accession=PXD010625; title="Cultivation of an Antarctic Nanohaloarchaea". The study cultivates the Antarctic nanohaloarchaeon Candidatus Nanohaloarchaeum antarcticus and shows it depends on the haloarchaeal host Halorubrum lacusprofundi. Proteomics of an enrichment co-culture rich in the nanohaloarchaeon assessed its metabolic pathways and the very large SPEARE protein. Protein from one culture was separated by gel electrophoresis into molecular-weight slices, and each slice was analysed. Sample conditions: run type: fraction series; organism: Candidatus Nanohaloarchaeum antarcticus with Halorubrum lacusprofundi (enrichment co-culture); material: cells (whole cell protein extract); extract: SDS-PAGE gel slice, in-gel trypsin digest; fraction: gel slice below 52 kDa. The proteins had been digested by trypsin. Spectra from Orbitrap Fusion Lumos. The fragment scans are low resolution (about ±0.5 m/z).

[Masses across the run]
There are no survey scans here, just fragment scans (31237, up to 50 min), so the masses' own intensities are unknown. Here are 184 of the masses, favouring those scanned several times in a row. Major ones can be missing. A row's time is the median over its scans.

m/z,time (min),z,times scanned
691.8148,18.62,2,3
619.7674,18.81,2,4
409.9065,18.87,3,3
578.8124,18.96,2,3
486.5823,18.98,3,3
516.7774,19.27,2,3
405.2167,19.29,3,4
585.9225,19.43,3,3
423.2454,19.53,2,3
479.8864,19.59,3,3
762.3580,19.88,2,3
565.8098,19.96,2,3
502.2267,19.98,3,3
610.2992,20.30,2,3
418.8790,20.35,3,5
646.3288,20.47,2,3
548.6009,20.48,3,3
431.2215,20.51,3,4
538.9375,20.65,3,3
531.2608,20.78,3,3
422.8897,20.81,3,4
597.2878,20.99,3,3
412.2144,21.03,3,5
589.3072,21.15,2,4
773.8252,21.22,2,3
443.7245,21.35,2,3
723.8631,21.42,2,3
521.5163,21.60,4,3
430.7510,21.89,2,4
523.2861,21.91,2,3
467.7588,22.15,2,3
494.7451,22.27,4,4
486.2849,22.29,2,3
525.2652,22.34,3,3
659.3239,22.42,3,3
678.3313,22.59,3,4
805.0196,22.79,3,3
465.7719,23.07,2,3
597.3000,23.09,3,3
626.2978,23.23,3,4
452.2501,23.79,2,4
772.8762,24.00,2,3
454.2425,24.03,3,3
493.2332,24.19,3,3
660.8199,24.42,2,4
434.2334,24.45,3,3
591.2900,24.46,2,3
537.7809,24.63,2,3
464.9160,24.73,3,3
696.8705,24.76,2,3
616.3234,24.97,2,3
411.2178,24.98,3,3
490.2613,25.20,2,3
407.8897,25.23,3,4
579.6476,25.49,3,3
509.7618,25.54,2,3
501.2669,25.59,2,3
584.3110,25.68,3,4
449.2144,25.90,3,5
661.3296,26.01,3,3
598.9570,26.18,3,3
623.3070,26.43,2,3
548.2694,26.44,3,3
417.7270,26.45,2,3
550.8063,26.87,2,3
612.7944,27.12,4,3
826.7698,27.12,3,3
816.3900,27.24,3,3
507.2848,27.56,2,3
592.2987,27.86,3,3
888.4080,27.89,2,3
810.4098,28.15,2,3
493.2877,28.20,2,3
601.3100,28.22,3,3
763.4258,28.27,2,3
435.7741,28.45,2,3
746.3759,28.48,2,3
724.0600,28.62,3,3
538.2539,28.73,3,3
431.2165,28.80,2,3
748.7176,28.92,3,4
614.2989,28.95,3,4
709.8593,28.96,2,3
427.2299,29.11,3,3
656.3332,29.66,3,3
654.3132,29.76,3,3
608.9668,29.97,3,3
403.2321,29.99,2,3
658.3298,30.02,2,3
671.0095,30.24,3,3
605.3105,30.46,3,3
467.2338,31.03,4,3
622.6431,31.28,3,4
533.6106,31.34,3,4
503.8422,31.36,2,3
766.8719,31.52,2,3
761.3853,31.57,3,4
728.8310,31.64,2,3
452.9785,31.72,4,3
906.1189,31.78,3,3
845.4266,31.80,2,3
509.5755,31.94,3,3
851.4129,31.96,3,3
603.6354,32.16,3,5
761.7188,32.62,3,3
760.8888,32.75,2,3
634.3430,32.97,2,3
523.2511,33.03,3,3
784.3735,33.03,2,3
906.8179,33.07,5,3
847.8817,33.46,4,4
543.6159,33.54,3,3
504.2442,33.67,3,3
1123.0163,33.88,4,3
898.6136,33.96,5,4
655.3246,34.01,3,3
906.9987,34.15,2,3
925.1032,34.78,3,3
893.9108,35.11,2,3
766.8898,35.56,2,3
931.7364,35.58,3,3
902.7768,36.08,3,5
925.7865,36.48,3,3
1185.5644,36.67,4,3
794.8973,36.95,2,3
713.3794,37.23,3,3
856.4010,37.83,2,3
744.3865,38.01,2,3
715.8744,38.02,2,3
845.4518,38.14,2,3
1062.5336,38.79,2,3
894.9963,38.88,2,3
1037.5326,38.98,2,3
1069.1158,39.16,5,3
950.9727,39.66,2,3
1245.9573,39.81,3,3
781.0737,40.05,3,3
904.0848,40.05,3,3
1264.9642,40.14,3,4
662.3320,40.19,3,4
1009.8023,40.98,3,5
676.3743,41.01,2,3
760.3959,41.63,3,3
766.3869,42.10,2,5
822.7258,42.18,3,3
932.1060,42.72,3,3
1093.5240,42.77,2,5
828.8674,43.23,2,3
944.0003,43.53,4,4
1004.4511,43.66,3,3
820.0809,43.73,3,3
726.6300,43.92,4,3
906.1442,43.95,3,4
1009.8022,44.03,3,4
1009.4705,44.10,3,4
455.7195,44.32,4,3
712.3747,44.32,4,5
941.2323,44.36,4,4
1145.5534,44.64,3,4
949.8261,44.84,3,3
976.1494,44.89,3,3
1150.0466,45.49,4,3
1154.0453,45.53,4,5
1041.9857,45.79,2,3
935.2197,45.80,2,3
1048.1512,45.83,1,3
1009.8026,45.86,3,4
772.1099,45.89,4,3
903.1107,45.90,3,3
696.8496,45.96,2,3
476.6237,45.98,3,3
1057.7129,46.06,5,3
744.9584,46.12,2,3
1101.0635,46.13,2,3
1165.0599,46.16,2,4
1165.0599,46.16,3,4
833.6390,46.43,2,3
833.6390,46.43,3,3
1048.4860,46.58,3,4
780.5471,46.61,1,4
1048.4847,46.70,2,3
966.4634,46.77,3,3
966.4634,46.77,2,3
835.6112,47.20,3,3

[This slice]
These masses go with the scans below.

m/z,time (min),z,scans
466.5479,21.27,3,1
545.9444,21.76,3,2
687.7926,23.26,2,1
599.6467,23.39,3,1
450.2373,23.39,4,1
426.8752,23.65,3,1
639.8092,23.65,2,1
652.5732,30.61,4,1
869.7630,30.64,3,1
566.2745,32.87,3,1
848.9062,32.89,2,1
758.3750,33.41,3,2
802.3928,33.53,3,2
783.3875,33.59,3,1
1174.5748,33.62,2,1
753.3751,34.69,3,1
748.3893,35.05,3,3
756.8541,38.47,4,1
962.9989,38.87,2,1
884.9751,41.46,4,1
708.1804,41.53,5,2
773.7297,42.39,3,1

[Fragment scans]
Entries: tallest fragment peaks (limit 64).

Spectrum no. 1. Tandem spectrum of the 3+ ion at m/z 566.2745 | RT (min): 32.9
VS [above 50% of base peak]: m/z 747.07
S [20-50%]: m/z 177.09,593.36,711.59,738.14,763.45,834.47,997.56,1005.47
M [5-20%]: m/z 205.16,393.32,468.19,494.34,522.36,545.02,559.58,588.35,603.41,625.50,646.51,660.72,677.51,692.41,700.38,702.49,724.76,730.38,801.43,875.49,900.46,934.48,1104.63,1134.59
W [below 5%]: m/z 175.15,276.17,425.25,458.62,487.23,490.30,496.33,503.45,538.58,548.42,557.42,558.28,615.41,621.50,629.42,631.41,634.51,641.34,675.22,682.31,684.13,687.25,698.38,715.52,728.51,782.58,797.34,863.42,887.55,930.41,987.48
Candidate peptides:
#1 GFATADHYAAVAEAFR, 99%
Fragment ions:
| m/z | ion |
|---|---|
| 175.15 | y1 |
| 393.32 | y3 |
| 522.36 | y4 |
| 593.36 | y5 |
| 692.41 | y6 |
| 763.45 | y7 |
| 834.47 | y8 |
| 997.56 | y9 |
| 1134.59 | y10 |
| 625.50 | y11^2 |
| 660.72 | y12^2 |
| 711.59 | y13^2 |
| 747.07 | y14^2 |
| 205.16 | b2 |
| 276.17 | b3 |
| 700.38 | b7 |
| 863.42 | b8 |
| 934.48 | b9 |
| 1005.47 | b10 |
| 503.45 | b10^2 |
| 1104.63 | b11 |
| 588.35 | b12^2 |
| 738.14 | y14-18^2 |
| 682.31 | b7-18 |
| 987.48 | b10-18 |
| 177.09 | a2 |

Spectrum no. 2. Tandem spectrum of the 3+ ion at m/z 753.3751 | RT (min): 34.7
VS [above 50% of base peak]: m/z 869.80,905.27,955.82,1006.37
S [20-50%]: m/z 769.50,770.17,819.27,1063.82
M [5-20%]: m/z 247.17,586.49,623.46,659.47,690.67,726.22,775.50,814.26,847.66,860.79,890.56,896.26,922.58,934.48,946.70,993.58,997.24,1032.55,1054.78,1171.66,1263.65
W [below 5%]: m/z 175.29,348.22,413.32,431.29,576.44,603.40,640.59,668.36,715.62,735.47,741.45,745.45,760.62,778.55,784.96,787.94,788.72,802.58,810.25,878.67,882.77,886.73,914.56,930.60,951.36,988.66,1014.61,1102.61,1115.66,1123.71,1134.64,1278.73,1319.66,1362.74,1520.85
Candidate peptides:
#1 MDTTATVSAVETVGRDTYALR isolated at M+1, 99%
Fragment ions:
| m/z | ion |
|---|---|
| 175.29 | y1 |
| 623.46 | y5 |
| 951.36 | y8 |
| 576.44 | y10^2 |
| 690.67 | y12^2 |
| 726.22 | y13^2 |
| 769.50 | y14^2 |
| 819.27 | y15^2 |
| 869.80 | y16^2 |
| 905.27 | y17^2 |
| 955.82 | y18^2 |
| 1006.37 | y19^2 |
| 1063.82 | y20^2 |
| 247.17 | b2 |
| 348.22 | b3 |
| 934.48 | y8-17 |
| 1032.55 | y9-18 |
| 1263.65 | y11-17 |
| 1362.74 | y12-17 |
| 896.26 | y17-18^2 |
| 997.24 | y19-18^2 |
| 1054.78 | y20-18^2 |

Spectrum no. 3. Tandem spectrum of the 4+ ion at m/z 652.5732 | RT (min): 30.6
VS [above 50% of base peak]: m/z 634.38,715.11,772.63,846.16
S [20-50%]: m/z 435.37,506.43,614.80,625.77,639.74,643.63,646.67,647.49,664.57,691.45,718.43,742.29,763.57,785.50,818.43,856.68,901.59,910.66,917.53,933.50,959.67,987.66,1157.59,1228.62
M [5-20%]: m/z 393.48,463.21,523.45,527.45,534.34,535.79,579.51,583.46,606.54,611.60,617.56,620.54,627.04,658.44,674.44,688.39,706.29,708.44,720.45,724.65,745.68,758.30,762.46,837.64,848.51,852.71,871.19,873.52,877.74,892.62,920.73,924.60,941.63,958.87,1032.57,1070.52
Candidate peptides:
#1 HALLAQGPEFDTVASHSQALAQC(+57.02)R, 99%
Fragment ions:
| m/z | ion |
|---|---|
| 463.21 | y3 |
| 534.34 | y4 |
| 647.49 | y5 |
| 718.43 | y6 |
| 933.50 | y8 |
| 1070.52 | y9 |
| 535.79 | y9^2 |
| 1157.59 | y10 |
| 579.51 | y10^2 |
| 1228.62 | y11 |
| 614.80 | y11^2 |
| 664.57 | y12^2 |
| 715.11 | y13^2 |
| 772.63 | y14^2 |
| 846.16 | y15^2 |
| 910.66 | y16^2 |
| 639.74 | y17^3 |
| 987.66 | y18^2 |
| 435.37 | b4 |
| 506.43 | b5 |
| 634.38 | b6 |
| 691.45 | b7 |
| 917.53 | b9 |
| 674.44 | b7-17 |

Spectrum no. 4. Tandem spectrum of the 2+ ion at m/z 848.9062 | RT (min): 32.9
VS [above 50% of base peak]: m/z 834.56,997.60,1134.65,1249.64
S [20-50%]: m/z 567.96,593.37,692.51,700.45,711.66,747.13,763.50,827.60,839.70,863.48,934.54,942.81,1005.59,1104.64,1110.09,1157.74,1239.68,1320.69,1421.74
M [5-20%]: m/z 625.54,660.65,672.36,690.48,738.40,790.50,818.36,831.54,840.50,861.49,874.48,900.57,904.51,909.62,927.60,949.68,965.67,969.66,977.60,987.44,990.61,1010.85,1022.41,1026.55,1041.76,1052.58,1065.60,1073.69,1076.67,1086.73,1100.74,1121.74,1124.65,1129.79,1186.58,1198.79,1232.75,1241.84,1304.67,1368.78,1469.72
Same neutral mass as scan 1, in a different charge state and at about the same time. Recurring here: that scan's y6, y7, y8, y9, y10, y11^2, y13^2 and y14^2.
Candidate peptides:
#1 GFATADHYAAVAEAFR, 99%
Fragment ions:
| m/z | ion |
|---|---|
| 593.37 | y5 |
| 692.51 | y6 |
| 763.50 | y7 |
| 834.56 | y8 |
| 997.60 | y9 |
| 1134.65 | y10 |
| 567.96 | y10^2 |
| 1249.64 | y11 |
| 625.54 | y11^2 |
| 1320.69 | y12 |
| 1421.74 | y13 |
| 711.66 | y13^2 |
| 747.13 | y14^2 |
| 700.45 | b7 |
| 863.48 | b8 |
| 934.54 | b9 |
| 1005.59 | b10 |
| 1104.64 | b11 |
| 1304.67 | b13 |
| 987.44 | b10-18 |
| 672.36 | a7 |
| 839.70 | p-18^2 |

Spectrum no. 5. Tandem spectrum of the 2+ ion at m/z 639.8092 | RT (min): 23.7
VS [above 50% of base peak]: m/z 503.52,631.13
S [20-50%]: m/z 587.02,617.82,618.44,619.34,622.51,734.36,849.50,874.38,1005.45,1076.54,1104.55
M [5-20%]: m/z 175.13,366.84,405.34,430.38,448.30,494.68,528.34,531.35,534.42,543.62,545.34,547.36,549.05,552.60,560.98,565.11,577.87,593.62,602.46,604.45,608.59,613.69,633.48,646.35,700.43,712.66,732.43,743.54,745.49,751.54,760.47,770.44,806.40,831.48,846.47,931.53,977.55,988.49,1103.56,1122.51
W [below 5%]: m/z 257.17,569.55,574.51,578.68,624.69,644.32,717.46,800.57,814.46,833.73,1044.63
Candidate peptides:
#1 GTDRDTVEMVR, 99%
Fragment ions:
| m/z | ion |
|---|---|
| 175.13 | y1 |
| 405.34 | y3 |
| 534.42 | y4 |
| 633.48 | y5 |
| 734.36 | y6 |
| 849.50 | y7 |
| 560.98 | y9^2 |
| 430.38 | b4 |
| 545.34 | b5 |
| 646.35 | b6 |
| 745.49 | b7 |
| 874.38 | b8 |
| 1104.55 | b10 |
| 831.48 | y7-18 |
| 1103.56 | y9-17 |
| 602.46 | y10-18^2 |
| 528.34 | b5-17 |
| 846.47 | a8 |
| 977.55 | a9 |
| 1076.54 | a10 |
| 503.52 | y8^2 or b9^2 |
| 988.49 | b9-17 or y8-17 |
| 1005.45 | y8 or b9 |
| 631.13 | p-18^2 |

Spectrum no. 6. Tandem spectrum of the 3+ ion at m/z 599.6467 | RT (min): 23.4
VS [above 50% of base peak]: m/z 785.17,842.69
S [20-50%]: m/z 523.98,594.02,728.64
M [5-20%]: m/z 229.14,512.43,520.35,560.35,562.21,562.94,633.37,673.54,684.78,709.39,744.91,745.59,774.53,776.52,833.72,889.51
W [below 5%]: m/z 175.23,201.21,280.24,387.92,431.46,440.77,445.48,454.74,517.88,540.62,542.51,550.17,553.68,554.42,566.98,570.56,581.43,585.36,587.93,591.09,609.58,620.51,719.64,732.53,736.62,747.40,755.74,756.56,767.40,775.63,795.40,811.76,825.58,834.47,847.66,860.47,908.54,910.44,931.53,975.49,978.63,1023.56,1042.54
Candidate peptides:
#1 IDLSERGHDTLEQKR, 99%
Fragment ions:
| m/z | ion |
|---|---|
| 175.23 | y1 |
| 560.35 | y4 |
| 673.54 | y5 |
| 774.53 | y6 |
| 889.51 | y7 |
| 620.51 | y10^2 |
| 728.64 | y12^2 |
| 785.17 | y13^2 |
| 523.98 | y13^3 |
| 842.69 | y14^2 |
| 562.21 | y14^3 |
| 229.14 | b2 |
| 908.54 | b8 |
| 454.74 | b8^2 |
| 1023.56 | b9 |
| 512.43 | b9^2 |
| 562.94 | b10^2 |
| 833.72 | y14-18^2 |
| 201.21 | a2 |
| 594.02 | p-18^3 |
| 775.63 | y6 iso1 |

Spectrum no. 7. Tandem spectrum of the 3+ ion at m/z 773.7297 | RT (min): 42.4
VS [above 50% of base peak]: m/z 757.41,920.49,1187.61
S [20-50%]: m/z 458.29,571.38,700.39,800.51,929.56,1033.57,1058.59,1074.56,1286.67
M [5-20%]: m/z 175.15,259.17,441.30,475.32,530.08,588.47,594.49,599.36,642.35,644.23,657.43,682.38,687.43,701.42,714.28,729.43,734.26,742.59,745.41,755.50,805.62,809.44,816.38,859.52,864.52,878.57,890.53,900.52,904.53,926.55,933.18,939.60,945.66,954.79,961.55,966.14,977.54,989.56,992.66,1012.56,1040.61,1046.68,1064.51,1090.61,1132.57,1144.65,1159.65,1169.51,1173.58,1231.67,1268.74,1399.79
Candidate peptides:
#1 IPVYDLVEEEVLYGELPADR, 99%
Fragment ions:
| m/z | ion |
|---|---|
| 175.15 | y1 |
| 458.29 | y4 |
| 571.38 | y5 |
| 700.39 | y6 |
| 757.41 | y7 |
| 920.49 | y8 |
| 1033.57 | y9 |
| 1132.57 | y10 |
| 588.47 | b5 |
| 800.51 | b7 |
| 929.56 | b8 |
| 1058.59 | b9 |
| 1187.61 | b10 |
| 594.49 | b10^2 |
| 1286.67 | b11 |
| 644.23 | b11^2 |
| 1399.79 | b12 |
| 441.30 | y4-17 |
| 682.38 | y6-18 |
| 1040.61 | b9-18 |
| 1268.74 | b11-18 |

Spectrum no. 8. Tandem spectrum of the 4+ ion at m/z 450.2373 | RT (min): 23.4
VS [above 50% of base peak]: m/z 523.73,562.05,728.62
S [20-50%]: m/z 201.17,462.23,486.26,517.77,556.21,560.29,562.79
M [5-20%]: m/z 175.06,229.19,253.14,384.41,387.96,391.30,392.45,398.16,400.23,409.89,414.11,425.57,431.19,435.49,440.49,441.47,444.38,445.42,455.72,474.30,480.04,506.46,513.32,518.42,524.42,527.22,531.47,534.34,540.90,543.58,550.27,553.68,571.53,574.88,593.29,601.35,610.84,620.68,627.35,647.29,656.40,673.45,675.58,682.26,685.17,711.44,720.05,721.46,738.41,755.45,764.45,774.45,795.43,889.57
Candidate peptides:
#1 IDLSERGHDTLEQKR isolated at M+1, 99%
Fragment ions:
| m/z | ion |
|---|---|
| 175.06 | y1 |
| 431.19 | y3 |
| 560.29 | y4 |
| 673.45 | y5 |
| 774.45 | y6 |
| 387.96 | y6^2 |
| 889.57 | y7 |
| 445.42 | y7^2 |
| 685.17 | y11^2 |
| 728.62 | y12^2 |
| 486.26 | y12^3 |
| 523.73 | y13^3 |
| 562.05 | y14^3 |
| 229.19 | b2 |
| 562.79 | b10^2 |
| 656.40 | y5-17 |
| 556.21 | y14-18^3 |
| 201.17 | a2 |

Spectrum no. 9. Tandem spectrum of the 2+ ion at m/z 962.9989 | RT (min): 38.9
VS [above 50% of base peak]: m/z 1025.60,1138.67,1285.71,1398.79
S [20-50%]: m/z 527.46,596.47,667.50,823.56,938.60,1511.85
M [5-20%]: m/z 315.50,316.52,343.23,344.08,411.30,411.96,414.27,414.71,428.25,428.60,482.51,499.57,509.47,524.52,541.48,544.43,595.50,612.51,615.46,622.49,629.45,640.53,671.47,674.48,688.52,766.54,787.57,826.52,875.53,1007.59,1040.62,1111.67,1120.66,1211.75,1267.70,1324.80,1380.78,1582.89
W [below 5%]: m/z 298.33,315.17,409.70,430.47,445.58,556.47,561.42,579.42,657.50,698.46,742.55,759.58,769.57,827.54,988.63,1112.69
Candidate peptides:
#1 VDQALLFISDGVANATYK, 90%
Fragment ions:
| m/z | ion |
|---|---|
| 411.30 | y3 |
| 482.51 | y4 |
| 596.47 | y5 |
| 667.50 | y6 |
| 766.54 | y7 |
| 823.56 | y8 |
| 938.60 | y9 |
| 1025.60 | y10 |
| 1138.67 | y11 |
| 1285.71 | y12 |
| 1398.79 | y13 |
| 1511.85 | y14 |
| 1582.89 | y15 |
| 343.23 | b3 |
| 414.27 | b4 |
| 527.46 | b5 |
| 640.53 | b6 |
| 787.57 | b7 |
| 579.42 | y5-17 |
| 1007.59 | y10-18 |
| 1120.66 | y11-18 |
| 1267.70 | y12-18 |
| 1380.78 | y13-18 |
| 509.47 | b5-18 |
| 622.49 | b6-18 |
| 769.57 | b7-18 |
| 315.17 | a3 |
| 612.51 | a6 |
| 759.58 | a7 |

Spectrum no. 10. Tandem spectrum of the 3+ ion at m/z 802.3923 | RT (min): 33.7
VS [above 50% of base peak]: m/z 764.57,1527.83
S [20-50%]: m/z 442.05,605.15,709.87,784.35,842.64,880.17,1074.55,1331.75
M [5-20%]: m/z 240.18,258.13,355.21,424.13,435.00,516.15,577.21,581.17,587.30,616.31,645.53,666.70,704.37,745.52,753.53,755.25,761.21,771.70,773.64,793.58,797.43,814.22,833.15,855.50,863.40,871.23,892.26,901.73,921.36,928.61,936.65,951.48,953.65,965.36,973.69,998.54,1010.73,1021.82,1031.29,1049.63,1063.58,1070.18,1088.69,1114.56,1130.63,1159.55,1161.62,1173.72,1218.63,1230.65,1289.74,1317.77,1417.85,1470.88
Candidate peptides:
#1 EQSDYVGVPVTGPFKAE(+57.02)AYKY, 45%
#2 EQSDYVGVPVTGPFKAEAYK(+57.02)Y, 20%
#3 EQSDYVGVPVTGPFK(+57.02)AEAYKY, 10%
Positional isomers that this scan does not fully resolve.
Fragment ions under the best match:
| m/z | ion |
|---|---|
| 1173.72 | y9 |
| 587.30 | y9^2 |
| 1230.65 | y10 |
| 616.31 | y10^2 |
| 1331.75 | y11 |
| 666.70 | y11^2 |
| 1527.83 | y13 |
| 764.57 | y13^2 |
| 814.22 | y14^2 |
| 842.64 | y15^2 |
| 892.26 | y16^2 |
| 973.69 | y17^2 |
| 1031.29 | y18^2 |
| 258.13 | b2 |
| 784.35 | y6-17 |
| 240.18 | b2-18 |
| 704.37 | b6-18 |
| 1074.55 | b10 or y19^2 |

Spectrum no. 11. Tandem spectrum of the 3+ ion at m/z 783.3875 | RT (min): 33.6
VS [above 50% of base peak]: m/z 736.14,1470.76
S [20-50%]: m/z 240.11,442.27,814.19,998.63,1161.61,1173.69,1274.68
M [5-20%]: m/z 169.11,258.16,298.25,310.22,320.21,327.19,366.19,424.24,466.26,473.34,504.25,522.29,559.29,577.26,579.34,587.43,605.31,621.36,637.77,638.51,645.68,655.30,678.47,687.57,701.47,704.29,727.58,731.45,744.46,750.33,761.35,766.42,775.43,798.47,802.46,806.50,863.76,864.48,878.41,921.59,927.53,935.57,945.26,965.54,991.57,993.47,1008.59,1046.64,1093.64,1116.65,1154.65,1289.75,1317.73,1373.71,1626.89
Candidate peptides:
#1 EQSDYVGVPVTGPFKAEAYKY, 99%
Fragment ions:
| m/z | ion |
|---|---|
| 310.22 | y2 |
| 473.34 | y3 |
| 744.46 | y6 |
| 1116.65 | y9 |
| 1173.69 | y10 |
| 587.43 | y10^2 |
| 1274.68 | y11 |
| 637.77 | y11^2 |
| 1373.71 | y12 |
| 687.57 | y12^2 |
| 1470.76 | y13 |
| 736.14 | y13^2 |
| 1626.89 | y15 |
| 814.19 | y15^2 |
| 863.76 | y16^2 |
| 945.26 | y17^2 |
| 258.16 | b2 |
| 878.41 | b8 |
| 655.30 | y5-18 |
| 678.47 | y12-18^2 |
| 993.47 | y18-18^2 |
| 240.11 | b2-18 |
| 327.19 | b3-18 |
| 442.27 | b4-18 |
| 605.31 | b5-18 |
| 704.29 | b6-18 |
| 761.35 | b7-18 |

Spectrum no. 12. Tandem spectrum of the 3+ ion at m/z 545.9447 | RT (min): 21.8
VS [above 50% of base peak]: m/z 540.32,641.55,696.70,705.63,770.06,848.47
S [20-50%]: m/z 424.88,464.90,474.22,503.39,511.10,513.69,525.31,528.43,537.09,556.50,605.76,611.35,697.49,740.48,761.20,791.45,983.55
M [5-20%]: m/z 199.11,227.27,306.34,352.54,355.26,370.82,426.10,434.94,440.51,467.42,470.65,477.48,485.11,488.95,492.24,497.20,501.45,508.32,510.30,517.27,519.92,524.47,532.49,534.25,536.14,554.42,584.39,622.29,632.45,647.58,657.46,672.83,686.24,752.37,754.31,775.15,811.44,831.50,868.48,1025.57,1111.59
Candidate peptides:
#1 GGAGEPGKNGAKGEPGPR, 98%
Fragment ions:
| m/z | ion |
|---|---|
| 740.48 | y7 |
| 811.44 | y8 |
| 868.48 | y9 |
| 434.94 | y9^2 |
| 492.24 | y10^2 |
| 584.39 | y12^2 |
| 605.76 | b14^2 |
| 532.49 | b13-18^2 |
| 370.82 | y7^2 or y11^3 |
| 508.32 | y16^3 or b7-18 |
| 540.32 | p-18^3 |

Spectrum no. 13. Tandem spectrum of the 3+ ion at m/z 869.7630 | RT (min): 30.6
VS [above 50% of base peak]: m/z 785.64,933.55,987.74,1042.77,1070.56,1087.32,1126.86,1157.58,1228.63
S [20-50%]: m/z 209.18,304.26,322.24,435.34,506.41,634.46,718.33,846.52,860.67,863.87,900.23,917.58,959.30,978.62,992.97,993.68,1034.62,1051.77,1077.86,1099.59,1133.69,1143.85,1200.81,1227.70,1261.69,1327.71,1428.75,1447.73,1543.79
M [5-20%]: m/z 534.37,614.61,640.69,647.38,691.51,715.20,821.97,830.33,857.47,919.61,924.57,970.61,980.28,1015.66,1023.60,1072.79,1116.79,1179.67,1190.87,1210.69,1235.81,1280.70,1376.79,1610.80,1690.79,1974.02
Same neutral mass as scan 3, at another charge and at about the same time. Recurring here: that scan's y5, y6, y8, y9, y10, y11, y13^2 and y18^2.
Candidate peptides:
#1 HALLAQGPEFDTVASHSQALAQC(+57.02)R, 99%
Fragment ions:
| m/z | ion |
|---|---|
| 534.37 | y4 |
| 647.38 | y5 |
| 718.33 | y6 |
| 846.52 | y7 |
| 933.55 | y8 |
| 1070.56 | y9 |
| 1157.58 | y10 |
| 1228.63 | y11 |
| 1327.71 | y12 |
| 1428.75 | y13 |
| 715.20 | y13^2 |
| 1543.79 | y14 |
| 1690.79 | y15 |
| 959.30 | y17^2 |
| 1974.02 | y18 |
| 987.74 | y18^2 |
| 1051.77 | y19^2 |
| 1087.32 | y20^2 |
| 1143.85 | y21^2 |
| 1235.81 | y23^2 |
| 209.18 | b2 |
| 322.24 | b3 |
| 435.34 | b4 |
| 506.41 | b5 |
| 634.46 | b6 |
| 691.51 | b7 |
| 917.58 | b9 |
| 1179.67 | b11 |
| 1280.70 | b12 |
| 640.69 | b12^2 |
| 1210.69 | y11-18 |
| 978.62 | y18-18^2 |
| 304.26 | b3-18 |
| 863.87 | p-18^3 |

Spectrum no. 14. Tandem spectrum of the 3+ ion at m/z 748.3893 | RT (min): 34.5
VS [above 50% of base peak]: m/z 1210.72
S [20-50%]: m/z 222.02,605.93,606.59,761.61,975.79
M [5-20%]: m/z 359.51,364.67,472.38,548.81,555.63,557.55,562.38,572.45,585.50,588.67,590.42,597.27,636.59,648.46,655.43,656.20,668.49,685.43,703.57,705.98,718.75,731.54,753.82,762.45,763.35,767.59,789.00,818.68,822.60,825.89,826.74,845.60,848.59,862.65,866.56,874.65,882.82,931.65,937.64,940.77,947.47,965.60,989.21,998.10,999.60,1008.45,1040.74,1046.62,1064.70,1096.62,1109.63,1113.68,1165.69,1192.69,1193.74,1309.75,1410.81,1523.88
Candidate peptides:
#1 TFDNELLTVPNHTLTSDVVK, 99%
Fragment ions:
| m/z | ion |
|---|---|
| 648.46 | y6 |
| 761.61 | y7 |
| 862.65 | y8 |
| 999.60 | y9 |
| 1113.68 | y10 |
| 557.55 | y10^2 |
| 1210.72 | y11 |
| 605.93 | y11^2 |
| 1309.75 | y12 |
| 655.43 | y12^2 |
| 1410.81 | y13 |
| 705.98 | y13^2 |
| 1523.88 | y14 |
| 940.77 | y17^2 |
| 998.10 | y18^2 |
| 845.60 | y8-17 |
| 1096.62 | y10-17 |
| 1192.69 | y11-18 |
| 874.65 | y16-18^2 |
| 931.65 | y17-18^2 |
| 989.21 | y18-18^2 |

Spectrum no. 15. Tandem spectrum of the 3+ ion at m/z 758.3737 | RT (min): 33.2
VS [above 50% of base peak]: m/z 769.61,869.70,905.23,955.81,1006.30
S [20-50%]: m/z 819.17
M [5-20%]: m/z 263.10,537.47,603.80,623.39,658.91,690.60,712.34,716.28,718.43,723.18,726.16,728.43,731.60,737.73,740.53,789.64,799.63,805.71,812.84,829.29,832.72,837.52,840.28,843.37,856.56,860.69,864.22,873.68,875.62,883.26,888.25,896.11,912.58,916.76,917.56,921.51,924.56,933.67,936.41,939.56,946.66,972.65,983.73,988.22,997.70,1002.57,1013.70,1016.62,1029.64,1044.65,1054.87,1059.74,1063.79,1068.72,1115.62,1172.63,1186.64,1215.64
Candidate peptides:
#1 M(+15.99)DTTATVSAVETVGRDTYALR, 98%
Fragment ions:
| m/z | ion |
|---|---|
| 623.39 | y5 |
| 726.16 | y13^2 |
| 769.61 | y14^2 |
| 819.17 | y15^2 |
| 869.70 | y16^2 |
| 905.23 | y17^2 |
| 955.81 | y18^2 |
| 1006.30 | y19^2 |
| 1063.79 | y20^2 |
| 263.10 | b2 |
| 690.60 | y12^2 or b14^2 |

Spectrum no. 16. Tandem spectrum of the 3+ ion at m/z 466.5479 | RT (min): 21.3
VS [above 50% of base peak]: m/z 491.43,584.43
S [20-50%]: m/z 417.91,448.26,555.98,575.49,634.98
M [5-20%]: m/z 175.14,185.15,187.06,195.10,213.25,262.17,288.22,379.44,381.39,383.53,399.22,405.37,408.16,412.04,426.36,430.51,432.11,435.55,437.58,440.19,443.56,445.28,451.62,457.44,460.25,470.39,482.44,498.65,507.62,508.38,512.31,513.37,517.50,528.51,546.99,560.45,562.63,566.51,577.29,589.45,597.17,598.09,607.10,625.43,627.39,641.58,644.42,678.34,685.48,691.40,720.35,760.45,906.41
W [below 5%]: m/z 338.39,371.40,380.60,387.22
Candidate peptides:
#1 ETGEFRTEGESR, 99%
Fragment ions:
| m/z | ion |
|---|---|
| 175.14 | y1 |
| 262.17 | y2 |
| 448.26 | y4 |
| 577.29 | y5 |
| 678.34 | y6 |
| 417.91 | y7^2 |
| 491.43 | y8^2 |
| 555.98 | y9^2 |
| 584.43 | y10^2 |
| 634.98 | y11^2 |
| 288.22 | b3 |
| 720.35 | b6 |
| 546.99 | y9-18^2 |
| 575.49 | y10-18^2 |
| 399.22 | b4-18 |

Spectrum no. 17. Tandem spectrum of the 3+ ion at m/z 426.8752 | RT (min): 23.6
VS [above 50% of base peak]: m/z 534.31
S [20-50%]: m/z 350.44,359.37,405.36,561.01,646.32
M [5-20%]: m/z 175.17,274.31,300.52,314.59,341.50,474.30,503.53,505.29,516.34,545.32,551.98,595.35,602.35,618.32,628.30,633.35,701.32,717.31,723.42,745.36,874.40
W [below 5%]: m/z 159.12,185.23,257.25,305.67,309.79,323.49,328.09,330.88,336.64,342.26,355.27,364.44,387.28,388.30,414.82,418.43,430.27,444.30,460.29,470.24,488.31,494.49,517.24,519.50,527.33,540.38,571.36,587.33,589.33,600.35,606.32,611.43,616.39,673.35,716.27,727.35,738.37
The same neutral mass as scan 5, in a different charge state and at about the same time. The peaks in common include that scan's b6, b7, b8, y1, y3, y4, y5 and y9^2.
Candidate peptides:
#1 GTDRDTVEMVR, 99%
Fragment ions:
| m/z | ion |
|---|---|
| 175.17 | y1 |
| 274.31 | y2 |
| 405.36 | y3 |
| 534.31 | y4 |
| 633.35 | y5 |
| 561.01 | y9^2 |
| 611.43 | y10^2 |
| 159.12 | b2 |
| 430.27 | b4 |
| 545.32 | b5 |
| 646.32 | b6 |
| 745.36 | b7 |
| 874.40 | b8 |
| 257.25 | y2-17 |
| 387.28 | y3-18 |
| 516.34 | y4-18 |
| 602.35 | y10-18^2 |
| 628.30 | b6-18 |
| 314.59 | b6-18^2 |
| 727.35 | b7-18 |
| 618.32 | a6 |
| 503.53 | y8^2 or b9^2 |
| 517.24 | y4-18 iso1 |

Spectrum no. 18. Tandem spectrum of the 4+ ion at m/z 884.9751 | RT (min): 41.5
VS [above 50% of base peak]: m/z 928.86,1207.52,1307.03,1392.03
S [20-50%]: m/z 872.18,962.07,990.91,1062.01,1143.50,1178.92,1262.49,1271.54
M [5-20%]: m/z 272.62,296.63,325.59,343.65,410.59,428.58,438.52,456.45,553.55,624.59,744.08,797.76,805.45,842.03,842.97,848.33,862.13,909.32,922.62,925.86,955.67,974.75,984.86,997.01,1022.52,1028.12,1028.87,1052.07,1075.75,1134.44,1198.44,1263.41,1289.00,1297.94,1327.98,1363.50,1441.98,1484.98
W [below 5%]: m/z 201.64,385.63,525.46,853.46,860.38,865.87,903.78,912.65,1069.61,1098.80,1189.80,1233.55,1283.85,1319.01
Candidate peptides:
#1 ISIAALSVGLAQGAYEAAKEYAGEREQFGKPIAK, 90%
Fragment ions:
| m/z | ion |
|---|---|
| 862.13 | y15^2 |
| 997.01 | y18^2 |
| 1062.01 | y19^2 |
| 1143.50 | y20^2 |
| 1178.92 | y21^2 |
| 1207.52 | y22^2 |
| 805.45 | y22^3 |
| 1271.54 | y23^2 |
| 1307.03 | y24^2 |
| 1363.50 | y25^2 |
| 909.32 | y25^3 |
| 1392.03 | y26^2 |
| 1484.98 | y28^2 |
| 1028.12 | y29^3 |
| 456.45 | b5 |
| 1134.44 | y20-18^2 or y20-17^2 |
| 1198.44 | y22-18^2 or y22-17^2 |
| 1262.49 | y23-18^2 or y23-17^2 |

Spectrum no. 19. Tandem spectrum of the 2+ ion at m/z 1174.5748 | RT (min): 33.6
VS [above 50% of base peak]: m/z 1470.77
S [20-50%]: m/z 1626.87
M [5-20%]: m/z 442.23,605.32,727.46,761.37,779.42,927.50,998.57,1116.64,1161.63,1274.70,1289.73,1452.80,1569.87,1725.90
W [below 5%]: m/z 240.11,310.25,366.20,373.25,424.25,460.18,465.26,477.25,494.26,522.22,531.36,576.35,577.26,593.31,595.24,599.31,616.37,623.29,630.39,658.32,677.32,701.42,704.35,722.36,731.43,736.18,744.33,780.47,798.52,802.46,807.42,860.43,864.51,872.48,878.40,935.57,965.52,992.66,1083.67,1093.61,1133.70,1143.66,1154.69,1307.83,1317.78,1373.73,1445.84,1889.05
The same neutral mass as scan 11, at another charge and at about the same time. Shared peaks include scan 11's b8, y2, y6, y9, y11, y12, y13 and y15.
Candidate peptides:
#1 EQSDYVGVPVTGPFKAEAYKY, 99%
Fragment ions:
| m/z | ion |
|---|---|
| 310.25 | y2 |
| 744.33 | y6 |
| 872.48 | y7 |
| 1116.64 | y9 |
| 1274.70 | y11 |
| 1373.73 | y12 |
| 1470.77 | y13 |
| 1569.87 | y14 |
| 1626.87 | y15 |
| 1725.90 | y16 |
| 1889.05 | y17 |
| 460.18 | b4 |
| 623.29 | b5 |
| 722.36 | b6 |
| 779.42 | b7 |
| 878.40 | b8 |
| 1452.80 | y13-18 |
| 240.11 | b2-18 |
| 442.23 | b4-18 |
| 605.32 | b5-18 |
| 704.35 | b6-18 |
| 761.37 | b7-18 |
| 860.43 | b8-18 |
| 595.24 | a5 |
| 780.47 | b7 iso1 |

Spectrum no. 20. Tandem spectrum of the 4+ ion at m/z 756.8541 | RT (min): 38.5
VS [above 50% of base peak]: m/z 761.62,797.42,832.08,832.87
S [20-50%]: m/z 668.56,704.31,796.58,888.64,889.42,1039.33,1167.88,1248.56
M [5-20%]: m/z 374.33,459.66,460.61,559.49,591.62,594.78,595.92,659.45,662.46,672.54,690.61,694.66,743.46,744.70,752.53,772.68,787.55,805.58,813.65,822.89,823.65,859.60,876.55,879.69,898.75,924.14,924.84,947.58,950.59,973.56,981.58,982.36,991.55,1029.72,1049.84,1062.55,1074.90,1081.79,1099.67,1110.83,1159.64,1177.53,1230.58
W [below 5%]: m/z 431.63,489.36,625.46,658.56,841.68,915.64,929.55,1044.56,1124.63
Candidate peptides:
#1 GEFGEAVDAADDALAADAFAAADDAVDKRR isolated at M+1, 99%
Fragment ions:
| m/z | ion |
|---|---|
| 744.70 | y6 |
| 859.60 | y7 |
| 594.78 | y11^2 |
| 796.58 | y15^2 |
| 832.08 | y16^2 |
| 888.64 | y17^2 |
| 924.14 | y18^2 |
| 1039.33 | y20^2 |
| 1074.90 | y21^2 |
| 1167.88 | y23^2 |
| 690.61 | b7 |
| 805.58 | b8 |
| 876.55 | b9 |
| 947.58 | b10 |
| 1062.55 | b11 |
| 1177.53 | b12 |
| 1248.56 | b13 |
| 1099.67 | y10-17 |
| 929.55 | b10-18 |
| 1044.56 | b11-18 |
| 1230.58 | b13-18 |
| 787.55 | y15-18^2 or b8-18 |

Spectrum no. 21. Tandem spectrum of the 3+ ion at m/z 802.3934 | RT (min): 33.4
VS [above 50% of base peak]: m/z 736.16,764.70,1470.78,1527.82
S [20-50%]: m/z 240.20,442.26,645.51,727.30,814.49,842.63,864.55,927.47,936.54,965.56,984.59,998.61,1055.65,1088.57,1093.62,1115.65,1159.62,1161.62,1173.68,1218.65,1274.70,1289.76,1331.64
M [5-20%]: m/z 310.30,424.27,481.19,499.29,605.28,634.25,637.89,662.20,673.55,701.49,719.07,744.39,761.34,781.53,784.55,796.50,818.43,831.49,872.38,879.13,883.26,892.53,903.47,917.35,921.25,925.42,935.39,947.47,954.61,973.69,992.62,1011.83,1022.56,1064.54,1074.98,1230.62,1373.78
Candidate peptides: no confident match

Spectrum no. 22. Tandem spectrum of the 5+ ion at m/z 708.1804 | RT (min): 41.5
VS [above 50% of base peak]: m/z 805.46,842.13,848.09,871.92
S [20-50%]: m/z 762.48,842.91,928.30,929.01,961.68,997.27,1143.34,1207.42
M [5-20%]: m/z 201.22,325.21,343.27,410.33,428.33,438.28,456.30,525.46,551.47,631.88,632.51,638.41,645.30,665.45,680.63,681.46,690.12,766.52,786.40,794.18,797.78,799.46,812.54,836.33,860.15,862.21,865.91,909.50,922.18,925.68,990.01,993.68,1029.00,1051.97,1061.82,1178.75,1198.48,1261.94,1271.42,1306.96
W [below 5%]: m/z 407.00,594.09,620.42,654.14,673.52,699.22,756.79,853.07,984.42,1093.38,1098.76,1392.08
Same neutral mass as scan 18, in a different charge state and at about the same time. Recurring here: that scan's y19^2, y20^2, y21^2, y22^2, y22^3, y23^2, y24^2 and y25^3.
Candidate peptides:
#1 ISIAALSVGLAQGAYEAAKEYAGEREQFGKPIAK, 99%
Fragment ions:
| m/z | ion |
|---|---|
| 428.33 | y4 |
| 680.63 | y12^2 |
| 797.78 | y14^2 |
| 862.21 | y15^2 |
| 961.68 | y17^2 |
| 997.27 | y18^2 |
| 1061.82 | y19^2 |
| 1143.34 | y20^2 |
| 762.48 | y20^3 |
| 1178.75 | y21^2 |
| 786.40 | y21^3 |
| 1207.42 | y22^2 |
| 805.46 | y22^3 |
| 1271.42 | y23^2 |
| 848.09 | y23^3 |
| 1306.96 | y24^2 |
| 871.92 | y24^3 |
| 909.50 | y25^3 |
| 928.30 | y26^3 |
| 456.30 | b5 |
| 812.54 | b9 |
| 925.68 | b10 |
| 410.33 | y4-18 |
| 438.28 | b5-18 |
| 551.47 | b6-18 |
| 638.41 | b7-18 |
| 799.46 | b17-18^2 or y22-18^3 |

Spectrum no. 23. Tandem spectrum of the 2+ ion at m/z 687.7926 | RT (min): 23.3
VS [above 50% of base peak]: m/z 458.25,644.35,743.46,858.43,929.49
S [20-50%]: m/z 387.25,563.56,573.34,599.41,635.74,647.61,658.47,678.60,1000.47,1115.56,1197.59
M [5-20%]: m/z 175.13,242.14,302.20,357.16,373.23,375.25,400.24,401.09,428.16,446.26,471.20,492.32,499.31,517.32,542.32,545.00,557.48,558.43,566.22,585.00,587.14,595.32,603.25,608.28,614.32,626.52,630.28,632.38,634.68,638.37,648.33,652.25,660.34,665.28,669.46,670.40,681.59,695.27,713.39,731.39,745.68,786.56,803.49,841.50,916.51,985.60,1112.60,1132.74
Candidate peptides:
#1 GSDDAADVADAPDR, 99%
Fragment ions:
| m/z | ion |
|---|---|
| 175.13 | y1 |
| 387.25 | y3 |
| 458.25 | y4 |
| 573.34 | y5 |
| 644.35 | y6 |
| 743.46 | y7 |
| 858.43 | y8 |
| 929.49 | y9 |
| 1000.47 | y10 |
| 1115.56 | y11 |
| 375.25 | b4 |
| 446.26 | b5 |
| 517.32 | b6 |
| 632.38 | b7 |
| 731.39 | b8 |
| 242.14 | b3-18 |
| 357.16 | b4-18 |
| 428.16 | b5-18 |
| 499.31 | b6-18 |
| 614.32 | b7-18 |
| 713.39 | b8-18 |
| 678.60 | p-18^2 |

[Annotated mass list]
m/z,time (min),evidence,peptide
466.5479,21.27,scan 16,ETGEFRTEGESR
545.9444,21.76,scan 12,GGAGEPGKNGAKGEPGPR
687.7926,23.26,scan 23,GSDDAADVADAPDR
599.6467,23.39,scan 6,IDLSERGHDTLEQKR
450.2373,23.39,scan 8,IDLSERGHDTLEQKR isolated at M+1
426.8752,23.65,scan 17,GTDRDTVEMVR
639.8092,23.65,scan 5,GTDRDTVEMVR
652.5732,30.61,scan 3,HALLAQGPEFDTVASHSQALAQC(+57.02)R
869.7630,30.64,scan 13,HALLAQGPEFDTVASHSQALAQC(+57.02)R
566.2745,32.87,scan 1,GFATADHYAAVAEAFR
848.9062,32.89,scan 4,GFATADHYAAVAEAFR
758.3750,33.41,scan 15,M(+15.99)DTTATVSAVETVGRDTYALR
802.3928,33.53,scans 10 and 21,EQSDYVGVPVTGPFKAE(+57.02)AYKY (only a guess)
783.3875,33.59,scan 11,EQSDYVGVPVTGPFKAEAYKY
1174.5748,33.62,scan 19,EQSDYVGVPVTGPFKAEAYKY
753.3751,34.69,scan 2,MDTTATVSAVETVGRDTYALR isolated at M+1
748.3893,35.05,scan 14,TFDNELLTVPNHTLTSDVVK
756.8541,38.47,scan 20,GEFGEAVDAADDALAADAFAAADDAVDKRR isolated at M+1
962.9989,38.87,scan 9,VDQALLFISDGVANATYK
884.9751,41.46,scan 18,ISIAALSVGLAQGAYEAAKEYAGEREQFGKPIAK
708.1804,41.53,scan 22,ISIAALSVGLAQGAYEAAKEYAGEREQFGKPIAK
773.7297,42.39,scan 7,IPVYDLVEEEVLYGELPADR